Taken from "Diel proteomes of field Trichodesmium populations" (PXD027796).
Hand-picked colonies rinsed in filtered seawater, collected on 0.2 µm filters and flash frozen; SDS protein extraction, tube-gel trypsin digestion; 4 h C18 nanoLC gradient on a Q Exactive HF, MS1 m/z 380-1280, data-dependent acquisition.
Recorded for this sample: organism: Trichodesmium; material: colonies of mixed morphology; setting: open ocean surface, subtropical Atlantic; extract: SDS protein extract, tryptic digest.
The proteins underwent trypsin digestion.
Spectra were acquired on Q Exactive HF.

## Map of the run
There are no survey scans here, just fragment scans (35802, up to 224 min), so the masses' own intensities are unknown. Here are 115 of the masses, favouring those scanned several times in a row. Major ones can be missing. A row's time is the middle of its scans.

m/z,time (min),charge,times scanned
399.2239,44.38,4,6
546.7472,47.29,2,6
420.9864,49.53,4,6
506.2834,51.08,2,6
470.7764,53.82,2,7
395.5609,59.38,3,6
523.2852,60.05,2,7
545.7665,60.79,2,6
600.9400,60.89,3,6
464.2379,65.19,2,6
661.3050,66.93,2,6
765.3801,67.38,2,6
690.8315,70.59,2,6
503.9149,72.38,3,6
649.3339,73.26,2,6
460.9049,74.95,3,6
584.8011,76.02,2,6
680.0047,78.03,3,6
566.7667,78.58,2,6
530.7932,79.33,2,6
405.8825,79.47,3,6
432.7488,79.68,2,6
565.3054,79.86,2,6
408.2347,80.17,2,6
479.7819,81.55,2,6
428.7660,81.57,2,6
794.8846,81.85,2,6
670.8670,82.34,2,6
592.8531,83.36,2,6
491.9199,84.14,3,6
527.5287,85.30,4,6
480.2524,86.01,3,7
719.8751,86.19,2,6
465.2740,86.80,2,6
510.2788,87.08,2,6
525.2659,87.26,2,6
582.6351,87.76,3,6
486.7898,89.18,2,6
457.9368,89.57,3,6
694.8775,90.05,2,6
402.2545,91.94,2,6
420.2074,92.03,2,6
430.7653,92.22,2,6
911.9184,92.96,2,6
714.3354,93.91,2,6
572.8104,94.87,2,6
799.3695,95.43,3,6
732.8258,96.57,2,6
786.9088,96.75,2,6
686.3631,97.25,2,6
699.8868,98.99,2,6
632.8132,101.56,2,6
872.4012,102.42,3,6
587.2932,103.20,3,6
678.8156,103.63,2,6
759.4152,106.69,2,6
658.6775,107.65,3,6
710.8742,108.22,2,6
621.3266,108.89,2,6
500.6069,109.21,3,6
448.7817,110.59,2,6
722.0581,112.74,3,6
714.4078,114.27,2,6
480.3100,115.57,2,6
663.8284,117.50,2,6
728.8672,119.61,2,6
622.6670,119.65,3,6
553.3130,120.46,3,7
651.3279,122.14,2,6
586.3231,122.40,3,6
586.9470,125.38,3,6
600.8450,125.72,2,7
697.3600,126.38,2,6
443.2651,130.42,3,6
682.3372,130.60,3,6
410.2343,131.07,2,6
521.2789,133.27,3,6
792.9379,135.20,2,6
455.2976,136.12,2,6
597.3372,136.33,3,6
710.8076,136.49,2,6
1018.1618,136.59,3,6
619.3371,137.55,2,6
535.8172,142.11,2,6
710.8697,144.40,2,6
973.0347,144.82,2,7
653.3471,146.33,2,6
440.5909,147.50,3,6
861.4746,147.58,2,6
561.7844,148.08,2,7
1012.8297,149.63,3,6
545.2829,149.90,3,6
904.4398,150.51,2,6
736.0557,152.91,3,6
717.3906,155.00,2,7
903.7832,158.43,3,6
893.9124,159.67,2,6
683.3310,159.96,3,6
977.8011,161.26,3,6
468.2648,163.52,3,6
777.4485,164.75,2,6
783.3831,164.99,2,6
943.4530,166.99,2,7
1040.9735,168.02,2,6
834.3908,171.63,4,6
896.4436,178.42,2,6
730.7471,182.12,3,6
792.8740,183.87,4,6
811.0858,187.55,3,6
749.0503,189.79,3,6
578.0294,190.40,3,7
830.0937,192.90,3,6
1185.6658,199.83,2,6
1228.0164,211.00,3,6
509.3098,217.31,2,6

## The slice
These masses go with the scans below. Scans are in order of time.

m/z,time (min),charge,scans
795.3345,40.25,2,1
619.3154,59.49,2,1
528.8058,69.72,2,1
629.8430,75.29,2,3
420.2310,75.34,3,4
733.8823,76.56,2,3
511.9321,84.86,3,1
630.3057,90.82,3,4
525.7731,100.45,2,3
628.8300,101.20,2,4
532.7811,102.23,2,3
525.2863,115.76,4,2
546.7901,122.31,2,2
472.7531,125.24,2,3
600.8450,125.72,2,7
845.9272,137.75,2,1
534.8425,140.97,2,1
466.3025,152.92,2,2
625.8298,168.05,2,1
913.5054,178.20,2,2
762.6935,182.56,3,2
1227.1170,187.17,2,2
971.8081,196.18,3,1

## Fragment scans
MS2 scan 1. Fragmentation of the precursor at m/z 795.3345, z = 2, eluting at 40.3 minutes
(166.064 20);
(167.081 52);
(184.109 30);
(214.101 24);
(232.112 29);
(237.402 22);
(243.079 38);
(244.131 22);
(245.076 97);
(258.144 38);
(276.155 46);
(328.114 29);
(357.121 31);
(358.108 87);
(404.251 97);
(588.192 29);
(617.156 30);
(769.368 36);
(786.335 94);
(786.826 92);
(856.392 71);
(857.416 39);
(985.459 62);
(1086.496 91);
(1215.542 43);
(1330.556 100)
Rank 1: unknown

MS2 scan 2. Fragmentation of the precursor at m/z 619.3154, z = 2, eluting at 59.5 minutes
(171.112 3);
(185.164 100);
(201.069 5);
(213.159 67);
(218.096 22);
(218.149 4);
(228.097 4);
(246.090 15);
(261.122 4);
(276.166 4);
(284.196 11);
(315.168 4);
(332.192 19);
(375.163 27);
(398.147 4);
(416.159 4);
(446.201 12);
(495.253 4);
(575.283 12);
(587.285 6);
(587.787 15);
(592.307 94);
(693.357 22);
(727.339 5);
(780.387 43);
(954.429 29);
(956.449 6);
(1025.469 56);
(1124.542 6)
Rank 1: IVAC[Propionamide]STPYNAK
P(correct): 90%
Peak labels:
218.149  y2
332.192  y3
495.253  y4
592.307  y5
693.357  y6
780.387  y7
954.429  y8
1025.469  y9
1124.542  y10
213.159  b2
284.196  b3
315.168  y3-NH3
575.283  y5-NH3
185.164  a2
171.112  internal VA
218.096  internal AC[Propionamide]-CO
246.090  internal AC[Propionamide]
261.122  internal PY
375.163  internal PYN
446.201  internal PYNA

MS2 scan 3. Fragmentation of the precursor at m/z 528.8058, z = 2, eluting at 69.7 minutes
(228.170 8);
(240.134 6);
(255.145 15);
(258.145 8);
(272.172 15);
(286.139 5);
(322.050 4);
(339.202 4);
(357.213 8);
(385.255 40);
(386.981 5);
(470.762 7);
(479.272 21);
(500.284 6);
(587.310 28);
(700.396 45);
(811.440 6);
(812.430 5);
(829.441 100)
Rank 1: VKELSDLPR
P(correct): 99%
Peak labels:
272.172  y2
385.255  y3
500.284  y4
587.310  y5
700.396  y6
829.441  y7
479.272  y8++
228.170  b2
357.213  b3
255.145  y2-NH3
811.440  y7-H2O
470.762  y8-NH3++
339.202  b3-H2O
240.134  internal KE-H2O
258.145  internal KE

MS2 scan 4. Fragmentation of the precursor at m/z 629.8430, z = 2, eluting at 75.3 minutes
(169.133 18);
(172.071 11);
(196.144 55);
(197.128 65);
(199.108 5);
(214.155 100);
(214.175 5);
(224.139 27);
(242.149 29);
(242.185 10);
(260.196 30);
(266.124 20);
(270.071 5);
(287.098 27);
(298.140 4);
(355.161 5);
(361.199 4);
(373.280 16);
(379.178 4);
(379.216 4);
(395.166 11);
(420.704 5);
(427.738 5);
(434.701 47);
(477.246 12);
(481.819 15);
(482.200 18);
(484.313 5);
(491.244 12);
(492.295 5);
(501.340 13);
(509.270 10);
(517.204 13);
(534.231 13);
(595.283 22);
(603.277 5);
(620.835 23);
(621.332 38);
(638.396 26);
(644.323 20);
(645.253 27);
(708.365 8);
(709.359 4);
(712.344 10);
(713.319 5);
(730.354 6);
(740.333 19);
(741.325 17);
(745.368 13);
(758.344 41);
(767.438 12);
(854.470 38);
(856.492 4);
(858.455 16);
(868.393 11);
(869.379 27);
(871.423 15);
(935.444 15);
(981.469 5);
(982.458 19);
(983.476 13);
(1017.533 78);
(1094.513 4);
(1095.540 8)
Rank 1: QIYSEHQILK
P(correct): 99%
Peak labels:
260.196  y2
373.280  y3
501.340  y4
638.396  y5
767.438  y6
854.470  y7
427.738  y7++
1017.533  y8
509.270  y8++
242.149  b2
758.344  b6
242.185  y2-H2O
484.313  y4-NH3
224.139  b2-H2O
603.277  b5-H2O
740.333  b6-H2O
741.325  b6-NH3
868.393  b7-H2O
869.379  b7-NH3
434.701  b7-H2O++
981.469  b8-H2O
982.458  b8-NH3
491.244  b8-H2O++
1095.540  b9-NH3
214.155  a2
730.354  a6
620.835  parent-H2O++
621.332  parent-NH3++
266.124  internal HQ
395.166  internal EHQ
482.200  internal SEHQ
517.204  internal YSEH

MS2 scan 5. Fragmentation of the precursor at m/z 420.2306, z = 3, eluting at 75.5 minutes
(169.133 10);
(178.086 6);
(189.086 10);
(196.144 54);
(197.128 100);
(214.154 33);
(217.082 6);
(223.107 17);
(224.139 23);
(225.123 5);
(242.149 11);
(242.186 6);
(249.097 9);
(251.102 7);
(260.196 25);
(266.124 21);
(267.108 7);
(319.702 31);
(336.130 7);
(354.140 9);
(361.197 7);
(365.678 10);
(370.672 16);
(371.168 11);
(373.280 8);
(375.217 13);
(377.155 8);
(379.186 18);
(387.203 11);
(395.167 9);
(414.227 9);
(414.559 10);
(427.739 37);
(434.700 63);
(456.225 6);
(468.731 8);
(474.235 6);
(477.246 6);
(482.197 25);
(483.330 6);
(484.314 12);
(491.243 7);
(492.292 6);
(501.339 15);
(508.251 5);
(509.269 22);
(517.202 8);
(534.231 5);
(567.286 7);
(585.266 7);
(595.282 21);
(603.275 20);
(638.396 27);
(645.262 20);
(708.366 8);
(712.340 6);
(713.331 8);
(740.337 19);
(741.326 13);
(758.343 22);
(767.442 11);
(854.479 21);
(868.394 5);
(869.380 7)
Same neutral mass as scan 4, in a different charge state and at about the same time. Recurring here: scan 4's b6, y2, y3, y4, y5, y6, y7++ and y8++.
Rank 1: QIYSEHQILK
P(correct): 99%
Peak labels:
260.196  y2
373.280  y3
501.339  y4
638.396  y5
319.702  y5++
767.442  y6
427.739  y7++
509.269  y8++
242.149  b2
758.343  b6
242.186  y2-H2O
483.330  y4-H2O
484.314  y4-NH3
375.217  y6-H2O++
224.139  b2-H2O
225.123  b2-NH3
387.203  b3-H2O
474.235  b4-H2O
603.275  b5-H2O
740.337  b6-H2O
370.672  b6-H2O++
868.394  b7-H2O
869.380  b7-NH3
434.700  b7-H2O++
491.243  b8-H2O++
214.154  a2
414.227  parent-H2O+++
189.086  internal SE-CO
217.082  internal SE
223.107  internal YS-CO
249.097  internal EH-H2O
251.102  internal YS
266.124  internal HQ
267.108  internal EH
336.130  internal SEH-H2O
354.140  internal SEH
377.155  internal EHQ-H2O
395.167  internal EHQ
482.197  internal SEHQ
492.292  internal HQIL
508.251  internal EHQI
517.202  internal YSEH
414.559  parent-H2O+++ iso1

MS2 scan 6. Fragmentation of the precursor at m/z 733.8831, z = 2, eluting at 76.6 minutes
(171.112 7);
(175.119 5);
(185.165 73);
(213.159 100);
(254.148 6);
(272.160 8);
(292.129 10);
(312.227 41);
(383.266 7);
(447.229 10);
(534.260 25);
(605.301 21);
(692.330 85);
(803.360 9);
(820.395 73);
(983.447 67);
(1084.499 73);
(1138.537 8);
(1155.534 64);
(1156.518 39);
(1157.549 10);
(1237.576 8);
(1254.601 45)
Rank 1: LVVATYQSASGAGSR
P(correct): 99%
Peak labels:
175.119  y1
447.229  y5
534.260  y6
605.301  y7
692.330  y8
820.395  y9
983.447  y10
1084.499  y11
1155.534  y12
1254.601  y13
213.159  b2
312.227  b3
383.266  b4
803.360  y9-NH3
1237.576  y13-NH3
185.165  a2
171.112  internal VA
254.148  internal VAT-H2O
272.160  internal VAT
292.129  internal YQ

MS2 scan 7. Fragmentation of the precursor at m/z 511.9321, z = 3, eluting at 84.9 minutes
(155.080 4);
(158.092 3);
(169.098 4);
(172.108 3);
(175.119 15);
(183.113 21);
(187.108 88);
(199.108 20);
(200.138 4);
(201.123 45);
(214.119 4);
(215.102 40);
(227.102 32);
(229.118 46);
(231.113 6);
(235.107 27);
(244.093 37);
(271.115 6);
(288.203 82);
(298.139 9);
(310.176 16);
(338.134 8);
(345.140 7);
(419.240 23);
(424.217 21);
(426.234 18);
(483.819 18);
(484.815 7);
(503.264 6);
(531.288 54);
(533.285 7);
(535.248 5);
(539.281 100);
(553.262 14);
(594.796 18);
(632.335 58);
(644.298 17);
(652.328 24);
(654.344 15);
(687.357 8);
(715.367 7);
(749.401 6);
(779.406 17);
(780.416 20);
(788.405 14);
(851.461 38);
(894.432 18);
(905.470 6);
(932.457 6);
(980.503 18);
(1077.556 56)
Rank 1: no reliable match

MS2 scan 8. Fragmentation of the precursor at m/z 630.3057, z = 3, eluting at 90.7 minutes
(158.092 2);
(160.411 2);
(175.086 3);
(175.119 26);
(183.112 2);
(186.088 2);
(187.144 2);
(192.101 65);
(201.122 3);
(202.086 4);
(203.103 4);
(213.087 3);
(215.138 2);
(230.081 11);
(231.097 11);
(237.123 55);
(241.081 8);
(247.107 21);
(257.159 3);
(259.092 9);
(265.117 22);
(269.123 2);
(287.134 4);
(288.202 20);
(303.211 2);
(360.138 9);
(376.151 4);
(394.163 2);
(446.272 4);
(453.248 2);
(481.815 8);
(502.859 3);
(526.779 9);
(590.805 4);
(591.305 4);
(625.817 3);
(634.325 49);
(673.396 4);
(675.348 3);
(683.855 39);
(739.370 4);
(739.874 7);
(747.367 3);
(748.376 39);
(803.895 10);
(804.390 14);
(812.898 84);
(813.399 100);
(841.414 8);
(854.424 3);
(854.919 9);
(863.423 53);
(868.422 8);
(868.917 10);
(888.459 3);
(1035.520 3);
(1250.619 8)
Rank 1: YTEEVSQFRDSTTAVR
P(correct): 99%
Peak labels:
175.119  y1
446.272  y4
453.248  y8++
526.779  y9++
590.805  y10++
634.325  y11++
683.855  y12++
748.376  y13++
812.898  y14++
863.423  y15++
265.117  b2
394.163  b3
158.092  y1-NH3
257.159  y2-NH3
888.459  y8-NH3
1035.520  y9-NH3
1250.619  y11-NH3
625.817  y11-NH3++
675.348  y12-NH3++
739.370  y13-H2O++
739.874  y13-NH3++
803.895  y14-H2O++
804.390  y14-NH3++
854.424  y15-H2O++
854.919  y15-NH3++
247.107  b2-H2O
376.151  b3-H2O
237.123  a2
203.103  internal TT
213.087  internal TE-H2O
231.097  internal TE
241.081  internal EE-H2O
259.092  internal EE
360.138  internal TEE
591.305  y10++ iso1
813.399  y14++ iso1

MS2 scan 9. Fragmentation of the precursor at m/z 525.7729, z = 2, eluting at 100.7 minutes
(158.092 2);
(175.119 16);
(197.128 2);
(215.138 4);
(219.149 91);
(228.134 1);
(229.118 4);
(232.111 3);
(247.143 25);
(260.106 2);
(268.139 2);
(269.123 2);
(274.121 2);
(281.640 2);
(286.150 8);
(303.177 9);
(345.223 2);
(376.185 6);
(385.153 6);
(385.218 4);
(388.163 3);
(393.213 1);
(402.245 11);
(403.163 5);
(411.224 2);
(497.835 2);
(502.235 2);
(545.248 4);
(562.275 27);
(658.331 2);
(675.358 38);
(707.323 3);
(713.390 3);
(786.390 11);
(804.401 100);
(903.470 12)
Rank 1: FVELC[Carbamidomethyl]VQR
P(correct): 99%
Peak labels:
175.119  y1
303.177  y2
402.245  y3
562.275  y4
281.640  y4++
675.358  y5
804.401  y6
903.470  y7
247.143  b2
376.185  b3
158.092  y1-NH3
286.150  y2-NH3
385.218  y3-NH3
545.248  y4-NH3
658.331  y5-NH3
786.390  y6-H2O
219.149  a2
228.134  internal VQ
229.118  internal VE
232.111  internal C[Carbamidomethyl]V-CO
260.106  internal C[Carbamidomethyl]V
274.121  internal LC[Carbamidomethyl]
385.153  internal ELC[Carbamidomethyl]-H2O
388.163  internal C[Carbamidomethyl]VQ
403.163  internal ELC[Carbamidomethyl]
502.235  internal VELC[Carbamidomethyl]

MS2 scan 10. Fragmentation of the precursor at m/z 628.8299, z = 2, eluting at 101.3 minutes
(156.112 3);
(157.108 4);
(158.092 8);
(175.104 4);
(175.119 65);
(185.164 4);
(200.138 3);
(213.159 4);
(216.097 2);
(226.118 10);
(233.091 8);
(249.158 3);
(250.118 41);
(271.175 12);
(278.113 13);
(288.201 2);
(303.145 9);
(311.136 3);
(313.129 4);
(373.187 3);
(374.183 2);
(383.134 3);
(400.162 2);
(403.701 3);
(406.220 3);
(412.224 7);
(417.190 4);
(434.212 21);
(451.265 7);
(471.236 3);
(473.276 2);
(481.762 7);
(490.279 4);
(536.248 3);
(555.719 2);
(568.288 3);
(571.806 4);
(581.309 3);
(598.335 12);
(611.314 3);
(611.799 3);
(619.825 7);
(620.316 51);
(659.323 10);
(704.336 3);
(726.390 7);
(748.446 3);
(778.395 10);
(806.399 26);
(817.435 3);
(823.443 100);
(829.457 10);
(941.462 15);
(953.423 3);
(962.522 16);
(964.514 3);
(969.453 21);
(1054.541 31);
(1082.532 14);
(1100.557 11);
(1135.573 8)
Rank 1: NYRPQFYIR
P(correct): 99%
Peak labels:
175.119  y1
288.201  y2
451.265  y3
598.335  y4
726.390  y5
823.443  y6
412.224  y6++
490.279  y7++
571.806  y8++
278.113  b2
434.212  b3
659.323  b5
806.399  b6
403.701  b6++
969.453  b7
1082.532  b8
157.108  y1-H2O
158.092  y1-NH3
271.175  y2-NH3
581.309  y4-NH3
962.522  y7-NH3
481.762  y7-NH3++
417.190  b3-NH3
250.118  a2
406.220  a3
778.395  a6
941.462  a7
1054.541  a8
619.825  parent-H2O++
620.316  parent-NH3++
226.118  internal PQ
311.136  internal FY
373.187  internal PQF
536.248  internal PQFY

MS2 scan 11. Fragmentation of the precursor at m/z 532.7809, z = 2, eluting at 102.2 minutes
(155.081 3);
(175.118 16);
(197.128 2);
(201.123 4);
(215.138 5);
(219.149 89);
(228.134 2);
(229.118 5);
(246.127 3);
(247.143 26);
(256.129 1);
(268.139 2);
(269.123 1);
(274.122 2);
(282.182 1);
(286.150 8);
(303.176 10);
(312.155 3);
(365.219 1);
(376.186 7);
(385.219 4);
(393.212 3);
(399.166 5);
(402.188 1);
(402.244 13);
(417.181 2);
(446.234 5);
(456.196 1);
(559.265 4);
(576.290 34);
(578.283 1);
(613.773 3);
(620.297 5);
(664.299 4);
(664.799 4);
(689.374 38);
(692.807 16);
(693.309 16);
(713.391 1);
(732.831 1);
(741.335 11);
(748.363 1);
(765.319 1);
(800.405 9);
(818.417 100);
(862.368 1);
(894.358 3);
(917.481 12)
Against scan 9, the neutral mass is about 14.02 Da heavier. Recurring here: that scan's b2, b3, y1, y2 and y3. Shifted by that mass: scan 9's y4 to 576.290, y5 to 689.374, y6 to 818.417, y7 to 917.481.
Rank 1: FVELC[Propionamide]VQR
P(correct): 90%
Peak labels:
175.118  y1
303.176  y2
402.244  y3
576.290  y4
689.374  y5
818.417  y6
917.481  y7
247.143  b2
376.186  b3
286.150  y2-NH3
385.219  y3-NH3
559.265  y4-NH3
800.405  y6-H2O
219.149  a2
201.123  internal VE-CO
228.134  internal VQ
229.118  internal VE
246.127  internal C[Propionamide]V-CO
274.122  internal C[Propionamide]V
399.166  internal ELC[Propionamide]-H2O
417.181  internal ELC[Propionamide]

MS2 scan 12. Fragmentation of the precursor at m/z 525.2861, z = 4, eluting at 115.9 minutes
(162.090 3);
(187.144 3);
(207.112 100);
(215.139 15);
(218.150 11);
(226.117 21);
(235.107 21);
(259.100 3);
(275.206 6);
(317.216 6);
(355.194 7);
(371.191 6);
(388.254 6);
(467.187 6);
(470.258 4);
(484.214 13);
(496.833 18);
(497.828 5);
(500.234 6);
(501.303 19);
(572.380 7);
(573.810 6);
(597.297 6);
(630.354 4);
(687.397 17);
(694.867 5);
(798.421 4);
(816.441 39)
Rank 1: SGNPQILELTC[Carbamidomethyl]E[Methyl]KIPEKK
P(correct): 30%
Other candidates: SGNPQILELTC[Carbamidomethyl]EK[Methyl]IPEKK (10%); none of these (60%)
The fragments leave the site open.
Peak labels (best match):
275.206  y2
501.303  y4
573.810  y9++
630.354  y10++
694.867  y11++
259.100  b3
484.214  b5
597.297  b6
467.187  b5-NH3

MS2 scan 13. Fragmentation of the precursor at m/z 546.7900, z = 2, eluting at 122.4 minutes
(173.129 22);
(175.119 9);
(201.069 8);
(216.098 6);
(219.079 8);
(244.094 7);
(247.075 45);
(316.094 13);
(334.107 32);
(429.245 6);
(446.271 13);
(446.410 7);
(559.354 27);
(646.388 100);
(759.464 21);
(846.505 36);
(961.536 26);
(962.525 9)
Rank 1: MDSISITGIR
P(correct): 99%
Peak labels:
175.119  y1
446.271  y4
559.354  y5
646.388  y6
759.464  y7
846.505  y8
961.536  y9
247.075  b2
334.107  b3
429.245  y4-NH3
316.094  b3-H2O
219.079  a2

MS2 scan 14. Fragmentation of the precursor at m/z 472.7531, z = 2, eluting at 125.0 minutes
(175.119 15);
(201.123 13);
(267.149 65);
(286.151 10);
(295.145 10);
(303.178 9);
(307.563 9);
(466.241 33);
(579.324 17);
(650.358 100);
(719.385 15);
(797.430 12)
Rank 1: FFALYQR
P(correct): 99%
Peak labels:
175.119  y1
303.178  y2
466.241  y3
579.324  y4
650.358  y5
797.430  y6
295.145  b2
286.151  y2-NH3
267.149  a2

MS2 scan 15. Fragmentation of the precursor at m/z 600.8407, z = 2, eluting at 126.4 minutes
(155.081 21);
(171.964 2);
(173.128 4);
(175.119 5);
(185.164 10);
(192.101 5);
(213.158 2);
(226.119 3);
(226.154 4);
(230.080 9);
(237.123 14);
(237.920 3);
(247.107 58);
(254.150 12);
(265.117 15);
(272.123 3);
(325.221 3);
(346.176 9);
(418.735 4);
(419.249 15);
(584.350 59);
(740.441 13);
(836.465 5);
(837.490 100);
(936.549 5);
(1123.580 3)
Rank 1: unknown

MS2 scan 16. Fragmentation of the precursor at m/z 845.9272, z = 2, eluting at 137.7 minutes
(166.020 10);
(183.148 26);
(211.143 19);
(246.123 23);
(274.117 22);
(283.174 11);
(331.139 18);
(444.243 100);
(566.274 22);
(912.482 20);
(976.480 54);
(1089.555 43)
Rank 1: SWGGTIIGM[Oxidation]TNLPEAK
P(correct): 75%
Other candidates: SWGATVIGM[Oxidation]TNLPEAK (15%)
More than one sequence is compatible with the scan.
Peak labels (best match):
444.243  y4
976.480  y9
1089.555  y10
274.117  b2
331.139  b3
246.123  a2
183.148  internal LP-CO
211.143  internal LP

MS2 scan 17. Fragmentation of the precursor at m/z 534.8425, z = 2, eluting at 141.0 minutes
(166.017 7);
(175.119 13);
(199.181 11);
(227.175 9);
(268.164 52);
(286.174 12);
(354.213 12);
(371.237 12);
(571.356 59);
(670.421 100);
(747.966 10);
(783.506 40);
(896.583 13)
Rank 1: ATLIVSIPVR
P(correct): 99%
Peak labels:
175.119  y1
371.237  y3
571.356  y5
670.421  y6
783.506  y7
896.583  y8
286.174  b3
354.213  y3-NH3
268.164  b3-H2O
199.181  internal LI-CO
227.175  internal LI

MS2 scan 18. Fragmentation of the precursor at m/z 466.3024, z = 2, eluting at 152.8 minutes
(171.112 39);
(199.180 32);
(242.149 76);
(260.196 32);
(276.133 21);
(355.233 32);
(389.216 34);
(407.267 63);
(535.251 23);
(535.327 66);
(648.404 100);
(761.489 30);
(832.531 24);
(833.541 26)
Rank 1: VAIIQFIK
P(correct): 99%
Peak labels:
260.196  y2
407.267  y3
535.327  y4
648.404  y5
761.489  y6
832.531  y7
171.112  b2
242.149  internal IQ
276.133  internal QF
355.233  internal IIQ
389.216  internal IQF

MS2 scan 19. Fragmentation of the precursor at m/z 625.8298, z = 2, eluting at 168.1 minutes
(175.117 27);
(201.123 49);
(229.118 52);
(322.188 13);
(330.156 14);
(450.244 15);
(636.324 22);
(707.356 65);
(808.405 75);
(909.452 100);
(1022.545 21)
Rank 1: LDITTAWQFR
P(correct): 99%
Peak labels:
175.117  y1
322.188  y2
450.244  y3
636.324  y4
707.356  y5
808.405  y6
909.452  y7
1022.545  y8
229.118  b2
201.123  a2

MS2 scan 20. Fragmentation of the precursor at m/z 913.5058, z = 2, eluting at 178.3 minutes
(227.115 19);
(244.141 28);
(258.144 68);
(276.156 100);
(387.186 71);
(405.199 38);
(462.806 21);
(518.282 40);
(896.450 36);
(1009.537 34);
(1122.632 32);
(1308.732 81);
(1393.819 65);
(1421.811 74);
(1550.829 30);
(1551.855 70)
Rank 1: SRPEVNNVLLSVLEEK
P(correct): 90%
Peak labels:
276.156  y2
405.199  y3
518.282  y4
244.141  b2
896.450  b8
1009.537  b9
1122.632  b10
1308.732  b12
1421.811  b13
1550.829  b14
258.144  y2-H2O
387.186  y3-H2O
227.115  b2-NH3
1393.819  a13

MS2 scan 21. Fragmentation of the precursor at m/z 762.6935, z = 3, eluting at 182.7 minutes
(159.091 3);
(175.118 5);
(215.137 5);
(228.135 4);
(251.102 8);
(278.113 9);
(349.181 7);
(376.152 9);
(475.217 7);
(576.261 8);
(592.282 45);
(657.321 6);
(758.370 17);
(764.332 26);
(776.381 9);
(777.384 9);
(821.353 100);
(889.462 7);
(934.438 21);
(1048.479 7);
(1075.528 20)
Rank 1: TPYDVSLIADYNIGGDGWSSR
P(correct): 99%
Peak labels:
175.118  y1
349.181  y3
592.282  y5
764.332  y7
821.353  y8
934.438  y9
1048.479  y10
576.261  b5
776.381  b7
889.462  b8
1075.528  b10
758.370  b7-H2O
228.135  internal NI
278.113  internal YN
376.152  internal PYD
475.217  internal PYDV
159.091  immonium W

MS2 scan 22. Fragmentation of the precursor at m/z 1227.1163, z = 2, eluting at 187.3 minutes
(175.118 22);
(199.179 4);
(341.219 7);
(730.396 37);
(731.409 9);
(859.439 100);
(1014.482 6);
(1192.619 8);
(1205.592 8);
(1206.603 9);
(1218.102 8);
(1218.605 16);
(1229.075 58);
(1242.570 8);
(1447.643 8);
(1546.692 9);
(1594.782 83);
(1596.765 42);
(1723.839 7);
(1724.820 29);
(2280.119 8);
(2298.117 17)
Rank 1: LINYC[Carbamidomethyl]LVVGGTGPLDEWGIAGAR plus a sodium ion in place of a proton (+21.982 Da), site not determined
P(correct): 40%
Other candidates: none of these (60%)
Peak labels:
175.118  y1
730.396  y7
859.439  y8
341.219  b3
1594.782  b15
1723.839  b16
199.179  a2
1218.102  parent-H2O++
1218.605  parent-NH3++

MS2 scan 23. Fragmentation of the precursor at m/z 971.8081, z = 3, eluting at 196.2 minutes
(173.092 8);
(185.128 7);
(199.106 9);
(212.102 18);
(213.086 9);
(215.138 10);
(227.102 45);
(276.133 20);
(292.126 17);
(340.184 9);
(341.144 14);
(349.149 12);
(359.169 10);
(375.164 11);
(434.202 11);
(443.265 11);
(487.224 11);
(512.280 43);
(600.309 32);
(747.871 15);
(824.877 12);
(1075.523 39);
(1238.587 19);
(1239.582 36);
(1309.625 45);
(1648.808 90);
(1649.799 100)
Rank 1: AGFETLVQAGYQPELAYFE[Methyl]C[Carbamidomethyl]LHEVK
P(correct): 35%
Other candidates: none of these (65%)
Peak labels:
512.280  y4
1075.523  y8
1238.587  y9
1309.625  y10
1648.808  y13
276.133  b3
340.184  internal PEL
349.149  internal GYQ
1649.799  y13 iso1

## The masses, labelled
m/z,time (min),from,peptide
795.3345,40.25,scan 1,no label
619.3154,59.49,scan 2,IVAC[Propionamide]STPYNAK
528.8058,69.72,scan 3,VKELSDLPR
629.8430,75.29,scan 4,QIYSEHQILK
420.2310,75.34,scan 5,QIYSEHQILK
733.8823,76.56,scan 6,LVVATYQSASGAGSR
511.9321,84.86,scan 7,no label
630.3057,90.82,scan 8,YTEEVSQFRDSTTAVR
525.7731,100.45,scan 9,FVELC[Carbamidomethyl]VQR
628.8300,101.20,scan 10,NYRPQFYIR
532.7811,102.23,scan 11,FVELC[Propionamide]VQR
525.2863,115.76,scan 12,SGNPQILELTC[Carbamidomethyl]E[Methyl]KIPEKK (only a guess)
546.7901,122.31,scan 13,MDSISITGIR
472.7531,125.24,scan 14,FFALYQR
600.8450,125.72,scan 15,no label
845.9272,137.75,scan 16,SWGGTIIGM[Oxidation]TNLPEAK (uncertain)
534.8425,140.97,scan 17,ATLIVSIPVR
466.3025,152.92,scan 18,VAIIQFIK
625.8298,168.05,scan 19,LDITTAWQFR
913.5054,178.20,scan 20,SRPEVNNVLLSVLEEK
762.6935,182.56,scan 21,TPYDVSLIADYNIGGDGWSSR
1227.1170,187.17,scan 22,"LINYC[Carbamidomethyl]LVVGGTGPLDEWGIAGAR plus a sodium ion in place of a proton (+21.982 Da), site not determined (only a guess)"
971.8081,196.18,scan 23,AGFETLVQAGYQPELAYFE[Methyl]C[Carbamidomethyl]LHEVK (only a guess)